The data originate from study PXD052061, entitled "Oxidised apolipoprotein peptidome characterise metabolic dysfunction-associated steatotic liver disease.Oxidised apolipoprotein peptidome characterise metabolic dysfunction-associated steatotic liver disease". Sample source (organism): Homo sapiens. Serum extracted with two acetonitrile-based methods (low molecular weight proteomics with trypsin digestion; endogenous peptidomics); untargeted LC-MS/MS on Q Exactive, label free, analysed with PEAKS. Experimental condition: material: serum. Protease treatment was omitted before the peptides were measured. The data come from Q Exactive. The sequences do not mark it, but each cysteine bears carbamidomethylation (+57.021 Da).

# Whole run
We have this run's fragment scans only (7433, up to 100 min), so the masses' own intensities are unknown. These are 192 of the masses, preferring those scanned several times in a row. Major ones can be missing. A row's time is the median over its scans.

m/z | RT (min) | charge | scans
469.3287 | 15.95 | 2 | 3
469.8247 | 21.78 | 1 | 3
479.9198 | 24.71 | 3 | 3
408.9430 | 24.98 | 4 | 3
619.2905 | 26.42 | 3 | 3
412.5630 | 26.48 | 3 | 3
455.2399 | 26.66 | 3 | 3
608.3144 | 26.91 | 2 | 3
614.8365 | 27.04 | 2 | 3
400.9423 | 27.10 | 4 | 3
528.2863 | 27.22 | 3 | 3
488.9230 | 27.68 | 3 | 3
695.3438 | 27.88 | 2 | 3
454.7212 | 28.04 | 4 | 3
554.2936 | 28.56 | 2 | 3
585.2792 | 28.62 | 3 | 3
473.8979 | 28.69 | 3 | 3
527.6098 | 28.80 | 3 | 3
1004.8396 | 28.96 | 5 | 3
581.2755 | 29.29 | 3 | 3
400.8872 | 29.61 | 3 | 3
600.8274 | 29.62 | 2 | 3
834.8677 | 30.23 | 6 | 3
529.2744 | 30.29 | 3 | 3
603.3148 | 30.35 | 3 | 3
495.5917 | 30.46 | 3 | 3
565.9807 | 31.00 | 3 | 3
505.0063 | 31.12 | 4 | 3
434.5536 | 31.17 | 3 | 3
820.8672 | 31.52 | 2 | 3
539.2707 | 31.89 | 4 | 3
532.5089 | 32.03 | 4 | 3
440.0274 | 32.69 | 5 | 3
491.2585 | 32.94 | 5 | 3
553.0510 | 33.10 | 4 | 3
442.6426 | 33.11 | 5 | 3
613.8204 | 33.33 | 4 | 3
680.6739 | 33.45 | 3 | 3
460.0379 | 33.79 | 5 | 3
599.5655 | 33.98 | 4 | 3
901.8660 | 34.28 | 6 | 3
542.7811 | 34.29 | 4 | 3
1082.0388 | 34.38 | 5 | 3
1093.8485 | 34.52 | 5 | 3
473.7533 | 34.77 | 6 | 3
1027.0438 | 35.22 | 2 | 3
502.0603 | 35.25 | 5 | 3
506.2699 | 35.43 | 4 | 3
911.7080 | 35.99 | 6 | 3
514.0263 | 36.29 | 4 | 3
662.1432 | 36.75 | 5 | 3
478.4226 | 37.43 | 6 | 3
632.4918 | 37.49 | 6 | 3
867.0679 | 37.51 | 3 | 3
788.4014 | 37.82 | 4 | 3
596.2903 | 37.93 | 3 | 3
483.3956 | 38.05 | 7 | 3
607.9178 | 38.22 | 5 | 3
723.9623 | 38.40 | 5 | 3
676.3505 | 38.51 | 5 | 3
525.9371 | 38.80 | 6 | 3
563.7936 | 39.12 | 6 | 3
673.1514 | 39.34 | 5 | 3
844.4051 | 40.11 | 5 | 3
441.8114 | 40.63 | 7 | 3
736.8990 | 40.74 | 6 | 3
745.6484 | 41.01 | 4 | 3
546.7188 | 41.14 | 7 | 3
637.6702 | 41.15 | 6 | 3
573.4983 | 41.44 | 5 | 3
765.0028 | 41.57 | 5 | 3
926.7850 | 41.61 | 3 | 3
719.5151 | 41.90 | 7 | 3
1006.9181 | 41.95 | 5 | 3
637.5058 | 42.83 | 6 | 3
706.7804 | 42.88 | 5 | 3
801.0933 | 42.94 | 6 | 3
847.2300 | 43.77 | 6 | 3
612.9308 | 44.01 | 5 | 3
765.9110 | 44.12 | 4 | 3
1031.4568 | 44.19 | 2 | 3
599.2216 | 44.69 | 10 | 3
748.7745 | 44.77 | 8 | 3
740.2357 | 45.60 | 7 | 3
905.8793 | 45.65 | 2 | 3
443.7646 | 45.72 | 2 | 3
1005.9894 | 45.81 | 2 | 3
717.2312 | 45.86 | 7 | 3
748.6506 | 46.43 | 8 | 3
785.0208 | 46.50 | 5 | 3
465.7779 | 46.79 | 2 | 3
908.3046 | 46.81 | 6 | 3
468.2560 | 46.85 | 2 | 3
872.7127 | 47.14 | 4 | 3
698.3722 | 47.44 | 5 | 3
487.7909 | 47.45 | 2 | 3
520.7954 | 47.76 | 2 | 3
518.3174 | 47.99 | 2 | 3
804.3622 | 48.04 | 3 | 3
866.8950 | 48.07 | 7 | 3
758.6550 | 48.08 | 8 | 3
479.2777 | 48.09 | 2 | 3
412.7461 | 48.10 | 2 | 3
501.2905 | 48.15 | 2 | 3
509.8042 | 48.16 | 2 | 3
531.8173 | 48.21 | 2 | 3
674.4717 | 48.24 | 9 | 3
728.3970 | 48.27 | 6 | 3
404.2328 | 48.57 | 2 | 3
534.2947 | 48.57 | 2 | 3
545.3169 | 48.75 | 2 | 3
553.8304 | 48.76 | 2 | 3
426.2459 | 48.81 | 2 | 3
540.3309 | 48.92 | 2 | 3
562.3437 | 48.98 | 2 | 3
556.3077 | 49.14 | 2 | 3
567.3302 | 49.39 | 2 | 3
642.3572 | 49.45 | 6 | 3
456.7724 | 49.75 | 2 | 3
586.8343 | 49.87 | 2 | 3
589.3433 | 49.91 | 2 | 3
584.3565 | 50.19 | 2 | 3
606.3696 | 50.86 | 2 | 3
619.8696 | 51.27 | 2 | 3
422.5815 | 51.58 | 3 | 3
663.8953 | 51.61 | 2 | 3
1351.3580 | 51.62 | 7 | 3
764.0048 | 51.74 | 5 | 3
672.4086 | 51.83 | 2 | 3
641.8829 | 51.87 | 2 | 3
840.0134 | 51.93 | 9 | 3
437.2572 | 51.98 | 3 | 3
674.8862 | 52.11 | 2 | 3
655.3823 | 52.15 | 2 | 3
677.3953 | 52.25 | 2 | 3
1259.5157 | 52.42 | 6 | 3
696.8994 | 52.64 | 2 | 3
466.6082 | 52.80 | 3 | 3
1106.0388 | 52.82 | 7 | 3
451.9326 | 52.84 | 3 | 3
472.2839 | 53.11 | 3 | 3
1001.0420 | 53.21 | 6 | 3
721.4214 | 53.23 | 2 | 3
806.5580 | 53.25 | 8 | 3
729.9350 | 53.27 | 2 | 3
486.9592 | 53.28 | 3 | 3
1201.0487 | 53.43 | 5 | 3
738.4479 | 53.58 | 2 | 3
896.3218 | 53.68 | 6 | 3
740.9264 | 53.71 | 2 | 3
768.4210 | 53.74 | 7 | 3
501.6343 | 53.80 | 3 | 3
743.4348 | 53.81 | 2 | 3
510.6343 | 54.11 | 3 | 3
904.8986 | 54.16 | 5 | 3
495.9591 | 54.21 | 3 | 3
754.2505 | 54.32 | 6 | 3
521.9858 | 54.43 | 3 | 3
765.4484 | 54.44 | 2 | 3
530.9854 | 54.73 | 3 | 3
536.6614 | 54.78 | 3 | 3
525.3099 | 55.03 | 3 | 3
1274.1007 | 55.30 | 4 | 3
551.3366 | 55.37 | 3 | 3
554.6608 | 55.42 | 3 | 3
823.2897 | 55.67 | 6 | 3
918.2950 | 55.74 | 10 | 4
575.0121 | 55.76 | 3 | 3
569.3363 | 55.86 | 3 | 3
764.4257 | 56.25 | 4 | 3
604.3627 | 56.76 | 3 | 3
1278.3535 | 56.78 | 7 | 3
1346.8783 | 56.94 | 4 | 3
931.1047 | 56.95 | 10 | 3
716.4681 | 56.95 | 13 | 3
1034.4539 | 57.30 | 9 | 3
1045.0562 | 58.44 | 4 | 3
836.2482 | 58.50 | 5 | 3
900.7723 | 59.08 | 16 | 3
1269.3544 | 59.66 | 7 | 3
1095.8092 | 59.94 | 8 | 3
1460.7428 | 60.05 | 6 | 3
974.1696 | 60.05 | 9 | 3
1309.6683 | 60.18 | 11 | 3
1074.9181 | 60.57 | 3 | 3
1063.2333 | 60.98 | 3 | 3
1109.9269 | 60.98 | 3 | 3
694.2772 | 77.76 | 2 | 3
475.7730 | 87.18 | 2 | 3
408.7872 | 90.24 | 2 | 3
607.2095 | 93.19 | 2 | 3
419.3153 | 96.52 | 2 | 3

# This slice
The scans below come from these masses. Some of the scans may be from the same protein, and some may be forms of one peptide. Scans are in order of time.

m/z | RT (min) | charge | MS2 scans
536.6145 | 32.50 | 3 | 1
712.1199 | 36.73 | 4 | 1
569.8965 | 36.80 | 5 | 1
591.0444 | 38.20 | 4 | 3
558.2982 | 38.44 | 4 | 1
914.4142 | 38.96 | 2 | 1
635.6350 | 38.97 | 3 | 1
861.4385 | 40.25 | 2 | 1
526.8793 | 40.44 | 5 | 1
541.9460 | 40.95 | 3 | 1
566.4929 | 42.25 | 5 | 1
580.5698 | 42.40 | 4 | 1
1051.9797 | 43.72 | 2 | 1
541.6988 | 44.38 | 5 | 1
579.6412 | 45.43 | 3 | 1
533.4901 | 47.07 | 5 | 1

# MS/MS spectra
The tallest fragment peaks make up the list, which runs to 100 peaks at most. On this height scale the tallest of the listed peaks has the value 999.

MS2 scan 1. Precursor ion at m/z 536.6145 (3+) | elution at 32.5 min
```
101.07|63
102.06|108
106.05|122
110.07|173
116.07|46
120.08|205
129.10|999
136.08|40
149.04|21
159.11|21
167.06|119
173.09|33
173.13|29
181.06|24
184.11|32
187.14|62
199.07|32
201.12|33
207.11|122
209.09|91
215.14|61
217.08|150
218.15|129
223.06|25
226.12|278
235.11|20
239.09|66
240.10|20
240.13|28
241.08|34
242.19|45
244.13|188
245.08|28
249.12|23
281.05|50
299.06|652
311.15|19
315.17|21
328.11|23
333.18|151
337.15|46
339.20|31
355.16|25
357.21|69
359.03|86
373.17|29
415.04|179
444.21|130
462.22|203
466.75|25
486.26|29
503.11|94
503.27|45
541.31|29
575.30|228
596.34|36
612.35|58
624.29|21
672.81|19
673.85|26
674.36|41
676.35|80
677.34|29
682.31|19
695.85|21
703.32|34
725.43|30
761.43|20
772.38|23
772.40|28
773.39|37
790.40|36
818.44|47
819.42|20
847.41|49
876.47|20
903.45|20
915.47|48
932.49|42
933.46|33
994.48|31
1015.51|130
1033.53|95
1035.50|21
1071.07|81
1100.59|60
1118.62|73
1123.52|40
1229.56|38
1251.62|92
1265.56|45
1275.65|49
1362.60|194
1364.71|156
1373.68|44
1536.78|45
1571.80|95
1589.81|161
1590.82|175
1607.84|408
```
Labelled peaks: 218.15 = y2 +KA; 333.18 = y3 +D; 462.22 = y4 +E; 575.30 = y5 +L; 676.35 = y6 +T; 790.40 = y7 +N; 847.41 = y8 +G; 994.48 = y9 +F; 1123.52 = y10 +E; 1251.62 = y11 +K; 1364.71 = y12 +L; 244.13 = b2 +DK; 357.21 = b3 +L; 761.43 = b6 +KEF; 818.44 = b7 +G; 932.49 = b8 +N; 466.75 = b8(2+); 1033.53 = b9 +T; 1275.65 = b11 +LE; 695.85 = b12(2+) +D; 201.12 = y2-17; 315.17 = y3-18; 444.21 = y4-18; 772.38 = y7-18; 673.85 = y12-18(2+); 226.12 = b2-18; 339.20 = b3-18; 596.34 = b5-18; 1607.84 = prec; 355.16 = int. EDK-18; 373.17 = int. EDK; 486.26 = int. LEDK; 102.06 = Imm-E; 120.08 = Imm-F
Sequence: DKLKEFGNTLEDKA
Probability: 0.98
Protein: Apolipoprotein C-I (APOC1, P02654)

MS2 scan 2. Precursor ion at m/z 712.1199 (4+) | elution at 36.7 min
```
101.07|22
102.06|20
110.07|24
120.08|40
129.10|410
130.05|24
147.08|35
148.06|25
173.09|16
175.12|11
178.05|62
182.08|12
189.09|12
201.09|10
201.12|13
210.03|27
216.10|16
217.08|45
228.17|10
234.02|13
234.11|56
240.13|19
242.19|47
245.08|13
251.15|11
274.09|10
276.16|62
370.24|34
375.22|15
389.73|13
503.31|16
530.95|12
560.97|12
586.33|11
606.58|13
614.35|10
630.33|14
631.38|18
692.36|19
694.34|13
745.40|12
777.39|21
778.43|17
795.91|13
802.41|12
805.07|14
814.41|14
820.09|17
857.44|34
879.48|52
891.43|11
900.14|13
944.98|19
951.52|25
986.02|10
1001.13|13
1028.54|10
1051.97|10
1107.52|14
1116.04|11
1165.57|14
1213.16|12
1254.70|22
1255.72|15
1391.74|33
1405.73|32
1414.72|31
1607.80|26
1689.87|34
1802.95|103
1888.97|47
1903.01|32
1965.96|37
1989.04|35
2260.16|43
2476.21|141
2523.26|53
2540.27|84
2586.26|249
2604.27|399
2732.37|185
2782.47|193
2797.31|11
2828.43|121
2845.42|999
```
Labelled peaks: 148.06 = y1 +E; 276.16 = y2 +K; 375.22 = y3 +V; 503.31 = y4 +K; 631.38 = y5 +Q; 778.43 = y6 +F; 389.73 = y6(2+); 879.48 = y7 +T; 857.44 = y13(2+); 2260.16 = y18; 2476.21 = y20 +SE; 2604.27 = y21 +Q; 2732.37 = y22 +K; 242.19 = b2 +IK; 370.24 = b3 +Q; 586.33 = b5 +SE; 802.41 = b13(2+); 900.14 = b22(3+); 130.05 = y1-18; 614.35 = y5-17; 2540.27 = y21-64; 2586.26 = y21-18; 101.07 = Imm-Q; 102.06 = Imm-E; 120.08 = Imm-F
Sequence: IKQSELSAKM(ox)REWFSETFQKVKE
Probability: 0.99
Protein: Apolipoprotein C-I (APOC1, P02654)

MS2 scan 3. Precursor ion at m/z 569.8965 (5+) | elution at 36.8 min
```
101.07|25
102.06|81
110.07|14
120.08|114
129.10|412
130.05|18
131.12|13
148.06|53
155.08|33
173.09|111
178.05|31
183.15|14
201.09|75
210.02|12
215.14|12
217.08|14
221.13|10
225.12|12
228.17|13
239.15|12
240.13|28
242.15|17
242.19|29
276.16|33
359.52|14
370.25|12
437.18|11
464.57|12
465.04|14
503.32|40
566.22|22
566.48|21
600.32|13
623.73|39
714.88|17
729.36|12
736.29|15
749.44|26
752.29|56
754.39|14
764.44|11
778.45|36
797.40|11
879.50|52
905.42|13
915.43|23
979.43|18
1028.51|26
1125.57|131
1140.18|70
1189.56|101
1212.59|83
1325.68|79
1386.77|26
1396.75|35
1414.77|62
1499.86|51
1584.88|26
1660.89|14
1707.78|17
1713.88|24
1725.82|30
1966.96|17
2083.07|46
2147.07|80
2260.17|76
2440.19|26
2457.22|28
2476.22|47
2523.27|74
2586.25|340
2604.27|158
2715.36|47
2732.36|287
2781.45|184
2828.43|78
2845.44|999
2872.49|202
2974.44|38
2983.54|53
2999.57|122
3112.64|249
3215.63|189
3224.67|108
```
Same neutral mass as scan 2, in a different charge state and at about the same time. Shared peaks include scan 2's y2, y4, y6, y7, y18, y20, y21 and y22.
Labelled peaks: 148.06 = y1 +E; 276.16 = y2 +K; 503.32 = y4 +KV; 778.45 = y6 +FQ; 879.50 = y7 +T; 1713.88 = y13; 2147.07 = y17; 2260.17 = y18 +L; 2476.22 = y20 +SE; 2604.27 = y21 +Q; 2732.36 = y22 +K; 242.19 = b2 +IK; 370.25 = b3 +Q; 1966.96 = b16; 130.05 = y1-18; 2083.07 = y17-64; 2586.25 = y21-18; 2715.36 = y22-17; 566.48 = prec-17(5+); 101.07 = Imm-Q; 102.06 = Imm-E; 120.08 = Imm-F
Sequence: IKQSELSAKM(ox)REWFSETFQKVKE
Probability: 0.98
Protein: Apolipoprotein C-I (APOC1, P02654)

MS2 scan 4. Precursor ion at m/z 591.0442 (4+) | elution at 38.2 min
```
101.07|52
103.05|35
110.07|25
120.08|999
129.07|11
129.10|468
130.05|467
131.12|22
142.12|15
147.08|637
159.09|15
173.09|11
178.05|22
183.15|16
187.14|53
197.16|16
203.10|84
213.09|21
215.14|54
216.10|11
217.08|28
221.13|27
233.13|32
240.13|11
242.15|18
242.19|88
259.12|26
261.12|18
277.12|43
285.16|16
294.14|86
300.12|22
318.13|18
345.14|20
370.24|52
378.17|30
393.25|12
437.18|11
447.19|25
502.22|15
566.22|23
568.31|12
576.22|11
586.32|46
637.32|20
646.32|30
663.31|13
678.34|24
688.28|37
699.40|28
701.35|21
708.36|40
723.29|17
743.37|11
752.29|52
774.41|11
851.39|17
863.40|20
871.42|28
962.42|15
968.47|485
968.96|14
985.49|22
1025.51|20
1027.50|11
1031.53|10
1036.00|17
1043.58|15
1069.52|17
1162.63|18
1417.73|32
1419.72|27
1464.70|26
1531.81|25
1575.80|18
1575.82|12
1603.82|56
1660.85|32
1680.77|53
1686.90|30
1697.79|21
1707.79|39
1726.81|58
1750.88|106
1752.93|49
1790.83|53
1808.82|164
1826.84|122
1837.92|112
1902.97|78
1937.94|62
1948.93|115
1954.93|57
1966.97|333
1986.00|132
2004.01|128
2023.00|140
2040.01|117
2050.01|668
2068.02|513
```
Against scan 3, this peptide measures about 484.30 Da lighter. The peaks in common include that scan's b2, b3 and b16. Moved by the same mass: scan 3's y6 to 294.14 (y2 here).
Labelled peaks: 147.08 = y1 +Q; 294.14 = y2 +F; 242.19 = b2 +IK; 370.24 = b3 +Q; 586.32 = b5 +SE; 699.40 = b6 +L; 1417.73 = b12; 1603.82 = b13 +W; 1750.88 = b14 +F; 1837.92 = b15 +S; 1966.97 = b16 +E; 2068.02 = b17 +T; 129.07 = y1-18; 130.05 = y1-17; 277.12 = y2-17; 378.17 = y3-17; 568.31 = b5-18; 285.16 = b5-17(2+); 1686.90 = b14-64; 1902.97 = b16-64; 1948.93 = b16-18; 2004.01 = b17-64; 2050.01 = b17-18; 1025.51 = b17-18(2+); 1575.82 = a13; 2040.01 = a17; 216.10 = int. QS; 217.08 = int. SE; 300.12 = int. SET-18; 318.13 = int. SET; 345.14 = int. QSE; 120.08 = Imm-F; 159.09 = Imm-W
Sequence: IKQSELSAKM(ox)REWFSETFQ
Probability: 0.99
Protein: Apolipoprotein C-I (APOC1, P02654)

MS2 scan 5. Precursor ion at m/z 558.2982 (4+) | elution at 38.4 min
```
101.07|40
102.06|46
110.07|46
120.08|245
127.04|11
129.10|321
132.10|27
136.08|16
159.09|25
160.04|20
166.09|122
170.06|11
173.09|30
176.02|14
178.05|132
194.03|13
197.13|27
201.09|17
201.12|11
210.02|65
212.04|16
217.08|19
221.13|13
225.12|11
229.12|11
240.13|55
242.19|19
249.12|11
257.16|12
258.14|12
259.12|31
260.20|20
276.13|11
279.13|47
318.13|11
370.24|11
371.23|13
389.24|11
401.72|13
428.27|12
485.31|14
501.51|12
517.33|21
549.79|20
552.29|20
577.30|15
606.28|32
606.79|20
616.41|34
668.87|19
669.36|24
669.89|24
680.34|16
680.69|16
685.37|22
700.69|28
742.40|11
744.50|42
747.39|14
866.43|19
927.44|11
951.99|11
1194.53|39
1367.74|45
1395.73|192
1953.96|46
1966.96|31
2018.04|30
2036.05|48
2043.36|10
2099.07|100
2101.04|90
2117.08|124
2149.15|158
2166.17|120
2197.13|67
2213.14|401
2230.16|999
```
Labelled peaks: 132.10 = y1 +L; 260.20 = y2 +K; 389.24 = y3 +E; 517.33 = y4 +K; 616.41 = y5 +V; 744.50 = y6 +K; 668.87 = y11(2+); 742.40 = y12(2+) +F; 276.13 = b2 +KM(ox); 606.28 = b9(2+); 2099.07 = b16; 242.19 = y2-18; 371.23 = y3-18; 428.27 = y7-17(2+); 1194.53 = b9-17; 1953.96 = b15-17; 2230.16 = prec; 101.07 = Imm-Q; 102.06 = Imm-E; 120.08 = Imm-F; 159.09 = Imm-W
Sequence: KM(ox)REWFSETFQKVKEKL
Probability: 0.99
Protein: Apolipoprotein C-I (APOC1, P02654)

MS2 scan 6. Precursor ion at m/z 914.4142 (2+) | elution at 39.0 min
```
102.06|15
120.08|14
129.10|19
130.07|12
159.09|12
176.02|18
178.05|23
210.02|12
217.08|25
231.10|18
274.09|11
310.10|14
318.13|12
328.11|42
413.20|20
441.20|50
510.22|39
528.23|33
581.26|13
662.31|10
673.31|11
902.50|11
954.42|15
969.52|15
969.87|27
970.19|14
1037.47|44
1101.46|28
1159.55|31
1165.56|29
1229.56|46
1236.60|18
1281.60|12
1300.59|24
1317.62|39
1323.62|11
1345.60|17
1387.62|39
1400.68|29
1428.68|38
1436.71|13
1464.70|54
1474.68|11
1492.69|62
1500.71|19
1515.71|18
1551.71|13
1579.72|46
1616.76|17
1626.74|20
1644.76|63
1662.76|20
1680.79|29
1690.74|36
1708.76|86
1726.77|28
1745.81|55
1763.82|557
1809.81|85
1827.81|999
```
Labelled peaks: 954.42 = y7; 1101.46 = y8 +M(ox); 1229.56 = y9 +K; 1300.59 = y10 +A; 1387.62 = y11 +S; 1500.71 = y12 +L; 328.11 = b3 +(pyro)-QSE; 441.20 = b4 +L; 528.23 = b5 +S; 1159.55 = b10; 673.31 = b11(2+) +W; 1492.69 = b12 +F; 1579.72 = b13 +S; 1708.76 = b14 +E; 102.06 = y1-18; 231.10 = y2-18; 318.13 = y3-18; 1037.47 = y8-64; 1165.56 = y9-64; 1236.60 = y10-64; 1323.62 = y11-64; 1436.71 = y12-64; 310.10 = b3-18; 510.22 = b5-18; 581.26 = b6-18; 1428.68 = b12-64; 1474.68 = b12-18; 1515.71 = b13-64; 1644.76 = b14-64; 1690.74 = b14-18; 413.20 = a4; 1464.70 = a12; 1551.71 = a13; 1827.81 = prec; 120.08 = Imm-F; 159.09 = Imm-W
Sequence: (pyro)-QSELSAKM(ox)REWFSET
Probability: 0.99
Protein: Apolipoprotein C-I (APOC1, P02654)

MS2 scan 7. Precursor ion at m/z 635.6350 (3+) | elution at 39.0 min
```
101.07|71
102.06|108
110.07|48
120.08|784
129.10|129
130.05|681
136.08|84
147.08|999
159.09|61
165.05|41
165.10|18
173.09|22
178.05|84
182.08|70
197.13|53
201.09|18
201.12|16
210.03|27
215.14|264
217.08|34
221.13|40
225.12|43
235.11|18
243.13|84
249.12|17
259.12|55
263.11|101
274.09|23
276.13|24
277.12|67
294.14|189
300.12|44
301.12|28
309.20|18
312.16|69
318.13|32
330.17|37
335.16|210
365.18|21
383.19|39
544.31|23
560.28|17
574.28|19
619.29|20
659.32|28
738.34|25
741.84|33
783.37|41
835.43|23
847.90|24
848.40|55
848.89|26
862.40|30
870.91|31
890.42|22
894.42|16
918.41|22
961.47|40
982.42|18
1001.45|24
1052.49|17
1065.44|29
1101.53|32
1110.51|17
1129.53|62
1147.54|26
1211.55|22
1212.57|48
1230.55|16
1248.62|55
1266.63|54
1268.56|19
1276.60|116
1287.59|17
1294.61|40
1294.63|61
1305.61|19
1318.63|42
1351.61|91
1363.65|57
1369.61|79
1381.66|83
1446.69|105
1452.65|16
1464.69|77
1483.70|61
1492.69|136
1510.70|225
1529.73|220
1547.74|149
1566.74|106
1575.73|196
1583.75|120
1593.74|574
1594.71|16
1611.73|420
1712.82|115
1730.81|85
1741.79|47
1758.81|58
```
Against scan 4, the neutral mass is about 456.26 Da lighter. Recurring here: that scan's y1 and y2. Shifted by that mass: that scan's b6 to 243.13 (b2 here), b12 to 961.47 (b8 here), b13 to 1147.54 (b9 here), b14 to 1294.63 (b10 here), b15 to 1381.66 (b11 here).
Labelled peaks: 147.08 = y1 +Q; 294.14 = y2 +F; 1575.73 = y12; 243.13 = b2 +EL; 330.17 = b3 +S; 961.47 = b8; 1147.54 = b9 +W; 574.28 = b9(2+); 1294.63 = b10 +F; 1381.66 = b11 +S; 1510.70 = b12 +E; 1611.73 = b13 +T; 1758.81 = b14 +F; 130.05 = y1-17; 276.13 = y2-18; 277.12 = y2-17; 1211.55 = y9-18; 225.12 = b2-18; 312.16 = b3-18; 383.19 = b4-18; 659.32 = b6-17; 1129.53 = b9-18; 1276.60 = b10-18; 1363.65 = b11-18; 1446.69 = b12-64; 1492.69 = b12-18; 1547.74 = b13-64; 1593.74 = b13-18; 1594.71 = b13-17; 1741.79 = b14-17; 870.91 = b14-18(2+); 102.06 = a1; 215.14 = a2; 1266.63 = a10; 1583.75 = a13; 1730.81 = a14; 201.12 = int. LS; 217.08 = int. SE; 221.13 = int. TF-28; 235.11 = int. FS; 249.12 = int. TF; 300.12 = int. SET-18; 318.13 = int. SET; 120.08 = Imm-F; 159.09 = Imm-W
Sequence: ELSAKM(ox)REWFSETFQ
Probability: 0.99
Protein: Apolipoprotein C-I (APOC1, P02654)

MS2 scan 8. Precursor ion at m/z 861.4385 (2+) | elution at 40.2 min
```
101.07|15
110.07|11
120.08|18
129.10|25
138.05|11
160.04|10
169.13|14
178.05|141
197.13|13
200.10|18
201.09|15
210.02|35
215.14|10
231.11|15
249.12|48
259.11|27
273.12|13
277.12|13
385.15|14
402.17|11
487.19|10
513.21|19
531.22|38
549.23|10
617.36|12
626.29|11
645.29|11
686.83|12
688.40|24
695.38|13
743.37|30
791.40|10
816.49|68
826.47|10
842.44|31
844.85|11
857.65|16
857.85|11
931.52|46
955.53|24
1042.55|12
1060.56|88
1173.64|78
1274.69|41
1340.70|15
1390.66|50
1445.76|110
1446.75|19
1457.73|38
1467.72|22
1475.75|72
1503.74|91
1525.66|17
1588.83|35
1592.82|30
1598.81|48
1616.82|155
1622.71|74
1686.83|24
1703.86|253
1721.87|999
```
Labelled peaks: 617.36 = y5; 688.40 = y6 +A; 816.49 = y7 +K; 931.52 = y8 +D; 1060.56 = y9 +E; 1173.64 = y10 +L; 1274.69 = y11 +T; 1445.76 = y13 +GN; 1592.82 = y14 +F; 277.12 = b2 +EF; 549.23 = b5 +GNT; 1390.66 = b12; 1503.74 = b13 +L; 1616.82 = b14 +I; 1042.55 = y9-18; 259.11 = b2-18; 531.22 = b5-18; 645.29 = b6-17; 686.83 = b12-18(2+); 743.37 = b13-18(2+); 1598.81 = b14-18; 249.12 = a2; 1475.75 = a13; 1588.83 = a14; 1721.87 = prec; 273.12 = int. GNT; 120.08 = Imm-F
Sequence: EFGNTLEDKARELIS
Probability: 0.99
Protein: Apolipoprotein C-I (APOC1, P02654)

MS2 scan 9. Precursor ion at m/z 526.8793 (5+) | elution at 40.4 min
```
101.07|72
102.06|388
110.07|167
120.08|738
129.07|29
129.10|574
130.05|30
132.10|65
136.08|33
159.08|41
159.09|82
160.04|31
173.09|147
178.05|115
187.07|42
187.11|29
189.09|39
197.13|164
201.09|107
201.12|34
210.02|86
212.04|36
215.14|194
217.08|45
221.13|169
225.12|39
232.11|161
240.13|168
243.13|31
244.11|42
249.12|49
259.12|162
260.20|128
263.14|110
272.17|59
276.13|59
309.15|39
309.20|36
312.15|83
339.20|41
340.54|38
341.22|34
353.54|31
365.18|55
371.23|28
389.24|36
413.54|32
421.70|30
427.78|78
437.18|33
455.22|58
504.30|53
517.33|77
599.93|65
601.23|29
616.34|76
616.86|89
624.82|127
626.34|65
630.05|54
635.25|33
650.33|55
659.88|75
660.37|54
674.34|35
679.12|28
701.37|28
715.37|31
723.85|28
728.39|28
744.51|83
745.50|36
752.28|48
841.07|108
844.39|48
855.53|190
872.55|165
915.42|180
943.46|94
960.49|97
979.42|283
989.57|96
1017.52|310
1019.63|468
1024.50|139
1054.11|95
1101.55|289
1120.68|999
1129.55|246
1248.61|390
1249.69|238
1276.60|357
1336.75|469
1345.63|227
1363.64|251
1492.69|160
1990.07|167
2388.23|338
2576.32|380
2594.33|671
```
Compared with scan 5, this peptide measures about 400.20 Da heavier. Recurring here: scan 5's y1, y2, y3, y4 and y6.
Labelled peaks: 132.10 = y1 +L; 260.20 = y2 +K; 389.24 = y3 +E; 517.33 = y4 +K; 744.51 = y6 +KV; 872.55 = y7 +Q; 1019.63 = y8 +F; 340.54 = y8(3+); 1120.68 = y9 +T; 1249.69 = y10 +E; 1336.75 = y11 +S; 701.37 = y16(3+); 2388.23 = y19 +SAK; 243.13 = b2 +EL; 371.23 = y3-18; 855.53 = y7-17; 427.78 = y7-18(2+); 659.88 = y11-18(2+); 660.37 = y11-17(2+); 225.12 = b2-18; 312.15 = b3-18; 943.46 = b8-18; 1129.55 = b9-18; 1276.60 = b10-18; 1363.64 = b11-18; 1492.69 = b12-18; 102.06 = a1; 215.14 = a2; 159.08 = int. SA; 189.09 = int. SE-28; 201.12 = int. LS; 217.08 = int. SE; 221.13 = int. TF-28; 249.12 = int. TF; 276.13 = int. FQ; 101.07 = Imm-Q; 120.08 = Imm-F; 159.09 = Imm-W
Sequence: ELSAKM(ox)REWFSETFQKVKEKL
Probability: 0.99
Protein: Apolipoprotein C-I (APOC1, P02654)

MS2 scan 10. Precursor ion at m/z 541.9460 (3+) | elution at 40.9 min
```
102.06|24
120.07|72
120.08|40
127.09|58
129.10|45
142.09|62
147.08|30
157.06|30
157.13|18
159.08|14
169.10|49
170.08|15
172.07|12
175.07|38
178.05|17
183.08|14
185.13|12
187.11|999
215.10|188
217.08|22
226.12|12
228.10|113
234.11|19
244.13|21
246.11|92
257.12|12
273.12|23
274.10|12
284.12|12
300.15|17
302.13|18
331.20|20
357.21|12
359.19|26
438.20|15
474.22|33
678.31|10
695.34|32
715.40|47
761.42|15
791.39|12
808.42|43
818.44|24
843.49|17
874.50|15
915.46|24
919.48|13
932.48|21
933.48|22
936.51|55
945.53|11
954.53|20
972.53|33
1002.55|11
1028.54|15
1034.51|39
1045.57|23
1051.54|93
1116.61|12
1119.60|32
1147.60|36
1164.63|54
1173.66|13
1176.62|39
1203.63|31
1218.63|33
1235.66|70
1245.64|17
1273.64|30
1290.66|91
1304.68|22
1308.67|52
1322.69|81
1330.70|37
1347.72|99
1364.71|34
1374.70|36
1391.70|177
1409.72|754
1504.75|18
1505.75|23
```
Labelled peaks: 120.07 = y1 +T; 234.11 = y2 +N; 438.20 = y4 +FG; 695.34 = y6 +KE; 808.42 = y7 +L; 936.51 = y8 +K; 1051.54 = y9 +D; 1164.63 = y10 +L; 1235.66 = y11 +A; 1322.69 = y12 +S; 1409.72 = y13 +S; 215.10 = b2 +DV; 302.13 = b3 +S; 102.06 = y1-18; 217.08 = y2-17; 273.12 = y3-18; 274.10 = y3-17; 678.31 = y6-17; 791.39 = y7-17; 919.48 = y8-17; 1034.51 = y9-17; 1147.60 = y10-17; 1218.63 = y11-17; 1304.68 = y12-18; 1391.70 = y13-18; 284.12 = b3-18; 187.11 = a2; 147.08 = int. SS-28; 157.06 = int. SS-18; 157.13 = int. AL-28; 159.08 = int. SA; 172.07 = int. GN; 175.07 = int. SS; 185.13 = int. AL; 228.10 = int. SSA-18; 244.13 = int. DK; 246.11 = int. SSA; 300.15 = int. ALD; 357.21 = int. LDK; 359.19 = int. SSAL; 120.08 = Imm-F
Sequence: DVSSALDKLKEFGNT
Probability: 0.99
Protein: Apolipoprotein C-I (APOC1, P02654)

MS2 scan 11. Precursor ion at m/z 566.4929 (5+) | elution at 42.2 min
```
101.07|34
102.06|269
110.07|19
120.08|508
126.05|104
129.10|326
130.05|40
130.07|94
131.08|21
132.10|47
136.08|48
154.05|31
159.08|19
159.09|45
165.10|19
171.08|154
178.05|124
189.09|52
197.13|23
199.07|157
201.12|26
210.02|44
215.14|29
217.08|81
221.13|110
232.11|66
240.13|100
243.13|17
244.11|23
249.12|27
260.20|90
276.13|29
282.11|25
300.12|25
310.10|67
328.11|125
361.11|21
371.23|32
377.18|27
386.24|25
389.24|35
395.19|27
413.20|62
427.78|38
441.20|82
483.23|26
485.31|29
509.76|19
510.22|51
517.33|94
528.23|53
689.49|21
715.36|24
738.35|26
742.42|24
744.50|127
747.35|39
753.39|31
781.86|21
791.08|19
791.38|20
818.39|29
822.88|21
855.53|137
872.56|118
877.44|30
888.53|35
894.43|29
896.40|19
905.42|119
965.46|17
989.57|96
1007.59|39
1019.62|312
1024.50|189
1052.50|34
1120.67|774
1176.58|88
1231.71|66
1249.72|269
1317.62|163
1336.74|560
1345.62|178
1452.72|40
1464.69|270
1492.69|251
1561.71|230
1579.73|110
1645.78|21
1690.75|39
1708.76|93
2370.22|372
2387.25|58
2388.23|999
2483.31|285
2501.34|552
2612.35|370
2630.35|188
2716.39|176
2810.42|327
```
Compared with scan 6, the neutral mass is about 1000.61 Da heavier. Shared peaks include scan 6's b3, b4, b5, b12, b13 and b14. Moved by the same mass: that scan's y11 to 2388.23 (y19 here), y12 to 2501.34 (y20 here).
Labelled peaks: 132.10 = y1 +L; 260.20 = y2 +K; 389.24 = y3 +E; 517.33 = y4 +K; 744.50 = y6 +KV; 872.56 = y7 +Q; 1019.62 = y8 +F; 1120.67 = y9 +T; 1249.72 = y10 +E; 1336.74 = y11 +S; 742.42 = y12(2+) +F; 2388.23 = y19; 2501.34 = y20 +L; 2630.35 = y21 +E; 199.07 = b2 +(pyro)-QS; 328.11 = b3 +E; 441.20 = b4 +L; 528.23 = b5 +S; 1345.62 = b11; 1492.69 = b12 +F; 1579.73 = b13 +S; 1708.76 = b14 +E; 905.42 = b15(2+) +T; 738.35 = b18(3+) +FQK; 371.23 = y3-18; 855.53 = y7-17; 427.78 = y7-18(2+); 1231.71 = y10-18; 2370.22 = y19-18; 2483.31 = y20-18; 2612.35 = y21-18; 310.10 = b3-18; 510.22 = b5-18; 1561.71 = b13-18; 781.86 = b13-17(2+); 1690.75 = b14-18; 896.40 = b15-18(2+); 171.08 = a2; 300.12 = a3; 413.20 = a4; 1317.62 = a11; 1464.69 = a12; 131.08 = int. SA-28; 159.08 = int. SA; 189.09 = int. SE-28; 201.12 = int. LS; 215.14 = int. EL-28; 217.08 = int. SE; 221.13 = int. TF-28; 243.13 = int. EL; 249.12 = int. TF; 276.13 = int. FQ; 377.18 = int. TFQ; 386.24 = int. KEK; 485.31 = int. KVKE; 102.06 = Imm-E; 120.08 = Imm-F; 159.09 = Imm-W
Sequence: (pyro)-QSELSAKM(ox)REWFSETFQKVKEKL
Probability: 0.99
Protein: Apolipoprotein C-I (APOC1, P02654)

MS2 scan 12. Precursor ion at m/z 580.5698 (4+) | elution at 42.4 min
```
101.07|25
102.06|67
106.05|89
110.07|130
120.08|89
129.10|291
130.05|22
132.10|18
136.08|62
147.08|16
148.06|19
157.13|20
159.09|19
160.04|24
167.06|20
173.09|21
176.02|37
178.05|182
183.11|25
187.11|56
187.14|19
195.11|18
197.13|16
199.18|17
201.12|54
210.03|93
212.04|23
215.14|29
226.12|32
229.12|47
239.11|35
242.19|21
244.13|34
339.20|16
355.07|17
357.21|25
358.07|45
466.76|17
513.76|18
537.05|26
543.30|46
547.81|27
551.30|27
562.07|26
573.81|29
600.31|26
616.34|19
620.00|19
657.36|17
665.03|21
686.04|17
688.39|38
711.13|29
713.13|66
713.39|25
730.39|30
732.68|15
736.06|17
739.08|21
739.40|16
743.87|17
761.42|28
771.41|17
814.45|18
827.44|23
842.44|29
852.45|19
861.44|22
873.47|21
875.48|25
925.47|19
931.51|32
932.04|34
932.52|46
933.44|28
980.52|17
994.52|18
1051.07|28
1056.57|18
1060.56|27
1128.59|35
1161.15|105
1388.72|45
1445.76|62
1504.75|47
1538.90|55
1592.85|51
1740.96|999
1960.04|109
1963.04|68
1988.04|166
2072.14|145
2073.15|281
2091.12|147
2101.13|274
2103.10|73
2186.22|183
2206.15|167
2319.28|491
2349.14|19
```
Compared with scan 8, this peptide measures about 597.39 Da heavier. The peaks in common include scan 8's y6, y9, y13 and y14. Moved by the same mass: that scan's b12 to 1988.04 (b17 here), b13 to 2101.13 (b18 here).
Labelled peaks: 106.05 = y1 +S; 688.39 = y6; 1060.56 = y9 +EDK; 1445.76 = y13; 1592.85 = y14 +F; 861.44 = y15(2+) +E; 925.47 = y16(2+) +K; 1963.04 = y17 +L; 2091.12 = y18 +K; 2206.15 = y19 +D; 736.06 = y19(3+); 229.12 = b2 +LD; 357.21 = b3 +K; 931.51 = b8; 573.81 = b10(2+) +NT; 1388.72 = b12 +LE; 1988.04 = b17; 994.52 = b17(2+); 2101.13 = b18 +L; 1051.07 = b18(2+); 2073.15 = y18-18; 339.20 = b3-18; 1128.59 = b10-18; 743.87 = b13-17(2+); 201.12 = a2; 1960.04 = a17; 102.06 = Imm-E; 120.08 = Imm-F
Sequence: LDKLKEFGNTLEDKARELIS
Probability: 0.99
Protein: Apolipoprotein C-I (APOC1, P02654)

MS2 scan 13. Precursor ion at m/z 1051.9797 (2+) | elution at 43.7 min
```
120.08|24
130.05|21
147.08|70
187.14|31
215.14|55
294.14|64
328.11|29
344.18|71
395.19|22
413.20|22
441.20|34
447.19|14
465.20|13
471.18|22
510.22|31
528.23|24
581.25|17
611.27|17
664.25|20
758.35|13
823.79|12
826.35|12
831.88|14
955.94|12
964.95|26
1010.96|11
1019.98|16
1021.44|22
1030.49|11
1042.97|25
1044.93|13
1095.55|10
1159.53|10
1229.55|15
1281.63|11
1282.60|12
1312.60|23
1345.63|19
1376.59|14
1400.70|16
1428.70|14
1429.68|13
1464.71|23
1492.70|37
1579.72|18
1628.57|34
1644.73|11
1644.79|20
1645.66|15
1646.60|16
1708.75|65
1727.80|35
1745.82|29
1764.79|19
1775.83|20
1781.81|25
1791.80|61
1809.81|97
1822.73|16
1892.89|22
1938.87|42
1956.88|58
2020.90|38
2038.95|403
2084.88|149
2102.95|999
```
Against scan 6, this peptide measures about 275.13 Da heavier. Recurring here: scan 6's b3, b4, b5, b10, b12, b13 and b14. Shifted by that mass: scan 6's y7 to 1229.55 (y9 here), y8 to 1376.59 (y10 here), y12 to 1775.83 (y14 here).
Labelled peaks: 147.08 = y1 +Q; 294.14 = y2 +F; 395.19 = y3 +T; 611.27 = y5 +SE; 1229.55 = y9; 1376.59 = y10 +M(ox); 831.88 = y13(2+) +SAK; 1775.83 = y14 +L; 328.11 = b3 +(pyro)-QSE; 441.20 = b4 +L; 528.23 = b5 +S; 1030.49 = b9; 1159.53 = b10 +E; 1345.63 = b11 +W; 1492.70 = b12 +F; 1579.72 = b13 +S; 1708.75 = b14 +E; 1809.81 = b15 +T; 1956.88 = b16 +F; 130.05 = y1-17; 1312.60 = y10-64; 1644.73 = y13-18; 510.22 = b5-18; 581.25 = b6-18; 1281.63 = b11-64; 1791.80 = b15-18; 1938.87 = b16-18; 413.20 = a4; 1781.81 = a15; 1019.98 = prec-64(2+); 1042.97 = prec-18(2+); 2102.95 = prec; 465.20 = int. FSET; 120.08 = Imm-F
Sequence: (pyro)-QSELSAKM(ox)REWFSETFQ
Probability: 0.99
Protein: Apolipoprotein C-I (APOC1, P02654)

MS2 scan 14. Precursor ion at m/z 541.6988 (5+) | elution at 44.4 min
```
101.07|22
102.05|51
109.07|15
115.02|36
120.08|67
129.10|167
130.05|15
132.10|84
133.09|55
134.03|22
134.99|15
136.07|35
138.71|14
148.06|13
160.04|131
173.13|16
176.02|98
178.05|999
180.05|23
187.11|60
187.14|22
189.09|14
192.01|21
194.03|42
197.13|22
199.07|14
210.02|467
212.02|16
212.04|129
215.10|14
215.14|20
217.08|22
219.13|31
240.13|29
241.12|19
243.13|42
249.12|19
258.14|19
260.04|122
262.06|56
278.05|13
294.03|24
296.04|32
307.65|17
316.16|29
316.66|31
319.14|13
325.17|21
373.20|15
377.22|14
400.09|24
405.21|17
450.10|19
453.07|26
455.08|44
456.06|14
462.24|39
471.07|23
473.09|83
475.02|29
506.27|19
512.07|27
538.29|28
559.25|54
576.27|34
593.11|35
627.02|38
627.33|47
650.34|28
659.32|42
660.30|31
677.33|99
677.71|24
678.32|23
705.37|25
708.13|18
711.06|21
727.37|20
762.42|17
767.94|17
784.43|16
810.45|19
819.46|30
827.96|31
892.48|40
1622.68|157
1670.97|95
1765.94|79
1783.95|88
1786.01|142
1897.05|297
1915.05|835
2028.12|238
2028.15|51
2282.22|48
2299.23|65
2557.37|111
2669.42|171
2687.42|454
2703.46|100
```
Labelled peaks: 132.10 = y1 +L; 1670.97 = y14; 1786.01 = y15 +D; 1915.05 = y16 +E; 2028.15 = y17 +L; 258.14 = b2 +KE; 405.21 = b3 +F; 462.24 = b4 +G; 576.27 = b5 +N; 677.33 = b6 +T; 243.13 = y2-18; 1897.05 = y16-18; 2282.22 = y20-18; 240.13 = b2-18; 241.12 = b2-17; 559.25 = b5-17; 659.32 = b6-18; 660.30 = b6-17; 377.22 = a3; 538.29 = prec-17(5+); 319.14 = int. FGN; 101.07 = Imm-Q; 102.05 = Imm-E; 120.08 = Imm-F
Sequence: KEFGNTLEDKARELISRIKQSEL
Probability: 0.90
Protein: Apolipoprotein C-I (APOC1, P02654)

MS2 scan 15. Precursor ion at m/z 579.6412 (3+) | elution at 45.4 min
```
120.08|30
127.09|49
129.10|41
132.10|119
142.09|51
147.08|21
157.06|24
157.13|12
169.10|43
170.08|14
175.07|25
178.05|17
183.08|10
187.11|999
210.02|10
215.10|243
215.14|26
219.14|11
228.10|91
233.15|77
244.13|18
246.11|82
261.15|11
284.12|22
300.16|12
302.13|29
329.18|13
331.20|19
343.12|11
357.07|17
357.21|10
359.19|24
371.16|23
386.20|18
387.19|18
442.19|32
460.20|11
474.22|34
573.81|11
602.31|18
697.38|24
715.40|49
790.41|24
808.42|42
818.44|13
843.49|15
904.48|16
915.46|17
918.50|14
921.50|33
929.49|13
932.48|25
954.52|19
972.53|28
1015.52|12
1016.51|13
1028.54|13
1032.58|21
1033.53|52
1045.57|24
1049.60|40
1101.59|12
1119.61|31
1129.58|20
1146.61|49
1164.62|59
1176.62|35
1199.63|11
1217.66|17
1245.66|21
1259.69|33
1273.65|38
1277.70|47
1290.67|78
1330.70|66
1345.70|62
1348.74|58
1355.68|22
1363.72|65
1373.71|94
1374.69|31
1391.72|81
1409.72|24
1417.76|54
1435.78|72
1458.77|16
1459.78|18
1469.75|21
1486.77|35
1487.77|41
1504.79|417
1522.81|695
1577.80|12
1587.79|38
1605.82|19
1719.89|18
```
Relative to scan 10, the neutral mass is about 113.09 Da heavier. Shared peaks include scan 10's b2 and b3. Shifted by that mass: that scan's y1 to 233.15 (y2 here), y6 to 808.42 (y7 here), y7 to 921.50 (y8 here), y8 to 1049.60 (y9 here), y9 to 1164.62 (y10 here).
Labelled peaks: 132.10 = y1 +L; 233.15 = y2 +T; 808.42 = y7; 921.50 = y8 +L; 1049.60 = y9 +K; 1164.62 = y10 +D; 1277.70 = y11 +L; 1348.74 = y12 +A; 1435.78 = y13 +S; 1522.81 = y14 +S; 215.10 = b2 +DV; 302.13 = b3 +S; 460.20 = b5 +SA; 929.49 = b9; 1605.82 = b15; 215.14 = y2-18; 329.18 = y3-18; 386.20 = y4-18; 387.19 = y4-17; 790.41 = y7-18; 904.48 = y8-17; 1032.58 = y9-17; 1146.61 = y10-18; 573.81 = y10-18(2+); 1259.69 = y11-18; 1417.76 = y13-18; 284.12 = b3-18; 371.16 = b4-18; 442.19 = b5-18; 1587.79 = b15-18; 187.11 = a2; 1577.80 = a15; 147.08 = int. SS-28; 157.06 = int. SS-18; 175.07 = int. SS; 228.10 = int. SSA-18; 244.13 = int. DK; 246.11 = int. SSA; 300.16 = int. ALD; 357.21 = int. LDK; 359.19 = int. SSAL; 120.08 = Imm-F
Sequence: DVSSALDKLKEFGNTL
Probability: 0.99
Protein: Apolipoprotein C-I (APOC1, P02654)

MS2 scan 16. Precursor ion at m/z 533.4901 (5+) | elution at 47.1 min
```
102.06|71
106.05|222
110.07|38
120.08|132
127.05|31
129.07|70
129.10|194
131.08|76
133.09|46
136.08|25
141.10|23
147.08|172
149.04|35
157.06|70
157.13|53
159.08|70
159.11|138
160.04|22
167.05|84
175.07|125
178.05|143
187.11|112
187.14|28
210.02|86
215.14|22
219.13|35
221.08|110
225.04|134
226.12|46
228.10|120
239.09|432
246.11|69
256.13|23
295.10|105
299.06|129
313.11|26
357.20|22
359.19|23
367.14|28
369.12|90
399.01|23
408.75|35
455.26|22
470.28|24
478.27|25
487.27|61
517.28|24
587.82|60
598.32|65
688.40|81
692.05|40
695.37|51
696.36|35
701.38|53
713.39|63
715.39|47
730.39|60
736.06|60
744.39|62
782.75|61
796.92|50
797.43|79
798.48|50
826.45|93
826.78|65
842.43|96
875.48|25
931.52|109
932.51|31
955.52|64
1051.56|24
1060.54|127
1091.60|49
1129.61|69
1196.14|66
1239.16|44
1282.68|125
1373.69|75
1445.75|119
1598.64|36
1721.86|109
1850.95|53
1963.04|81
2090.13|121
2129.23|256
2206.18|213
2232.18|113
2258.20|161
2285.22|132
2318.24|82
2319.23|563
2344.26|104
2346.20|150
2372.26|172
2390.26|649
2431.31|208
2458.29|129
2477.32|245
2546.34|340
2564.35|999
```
Compared with scan 12, the neutral mass is about 344.16 Da heavier. The peaks in common include scan 12's y1, y6, y9, y13, y17, y19 and y19(3+). Moved by the same mass: scan 12's b3 to 701.38 (b7 here).
Labelled peaks: 106.05 = y1 +S; 219.13 = y2 +I; 688.40 = y6; 408.75 = y7(2+) +K; 931.52 = y8 +D; 1060.54 = y9 +E; 1445.75 = y13; 796.92 = y14(2+) +F; 1721.86 = y15 +E; 1963.04 = y17 +LK; 2206.18 = y19 +DK; 736.06 = y19(3+); 2319.23 = y20 +L; 2390.26 = y21 +A; 797.43 = y21(3+); 2477.32 = y22 +S; 1239.16 = y22(2+); 826.45 = y22(3+); 2564.35 = y23 +S; 1282.68 = y23(2+); 187.11 = b2 +VS; 701.38 = b7; 695.37 = b13(2+); 798.48 = y7-18; 2372.26 = y21-18; 2546.34 = y23-18; 256.13 = b3-18; 159.11 = a2; 131.08 = int. SA-28; 147.08 = int. SS-28; 157.06 = int. SS-18; 159.08 = int. SA; 175.07 = int. SS; 187.14 = int. TL-28; 215.14 = int. TL; 228.10 = int. SSA-18; 246.11 = int. SSA; 359.19 = int. SSAL; 102.06 = Imm-E; 120.08 = Imm-F
Sequence: VSSALDKLKEFGNTLEDKARELIS
Probability: 0.99
Protein: Apolipoprotein C-I (APOC1, P02654)

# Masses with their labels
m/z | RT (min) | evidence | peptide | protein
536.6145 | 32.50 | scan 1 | DKLKEFGNTLEDKA | APOC1
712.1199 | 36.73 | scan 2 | IKQSELSAKM(ox)REWFSETFQKVKE | APOC1
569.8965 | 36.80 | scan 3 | IKQSELSAKM(ox)REWFSETFQKVKE | APOC1
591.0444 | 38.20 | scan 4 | IKQSELSAKM(ox)REWFSETFQ | APOC1
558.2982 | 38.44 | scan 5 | KM(ox)REWFSETFQKVKEKL | APOC1
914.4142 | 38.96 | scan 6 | (pyro)-QSELSAKM(ox)REWFSET | APOC1
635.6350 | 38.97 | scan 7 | ELSAKM(ox)REWFSETFQ | APOC1
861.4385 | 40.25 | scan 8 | EFGNTLEDKARELIS | APOC1
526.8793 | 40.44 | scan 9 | ELSAKM(ox)REWFSETFQKVKEKL | APOC1
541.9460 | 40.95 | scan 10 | DVSSALDKLKEFGNT | APOC1
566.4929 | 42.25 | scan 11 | (pyro)-QSELSAKM(ox)REWFSETFQKVKEKL | APOC1
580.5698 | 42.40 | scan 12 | LDKLKEFGNTLEDKARELIS | APOC1
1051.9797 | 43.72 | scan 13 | (pyro)-QSELSAKM(ox)REWFSETFQ | APOC1
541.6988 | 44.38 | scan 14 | KEFGNTLEDKARELISRIKQSEL | APOC1
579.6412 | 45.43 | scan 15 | DVSSALDKLKEFGNTL | APOC1
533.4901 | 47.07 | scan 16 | VSSALDKLKEFGNTLEDKARELIS | APOC1

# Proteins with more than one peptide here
- Scans 1, 2, 3, 4, 5, 6, 7, 8, 9, 10, 11, 12, 13, 14, 15 and 16: 15 peptides of Apolipoprotein C-I (APOC1, P02654). These scans cover residues 29-79 of its 83 residues.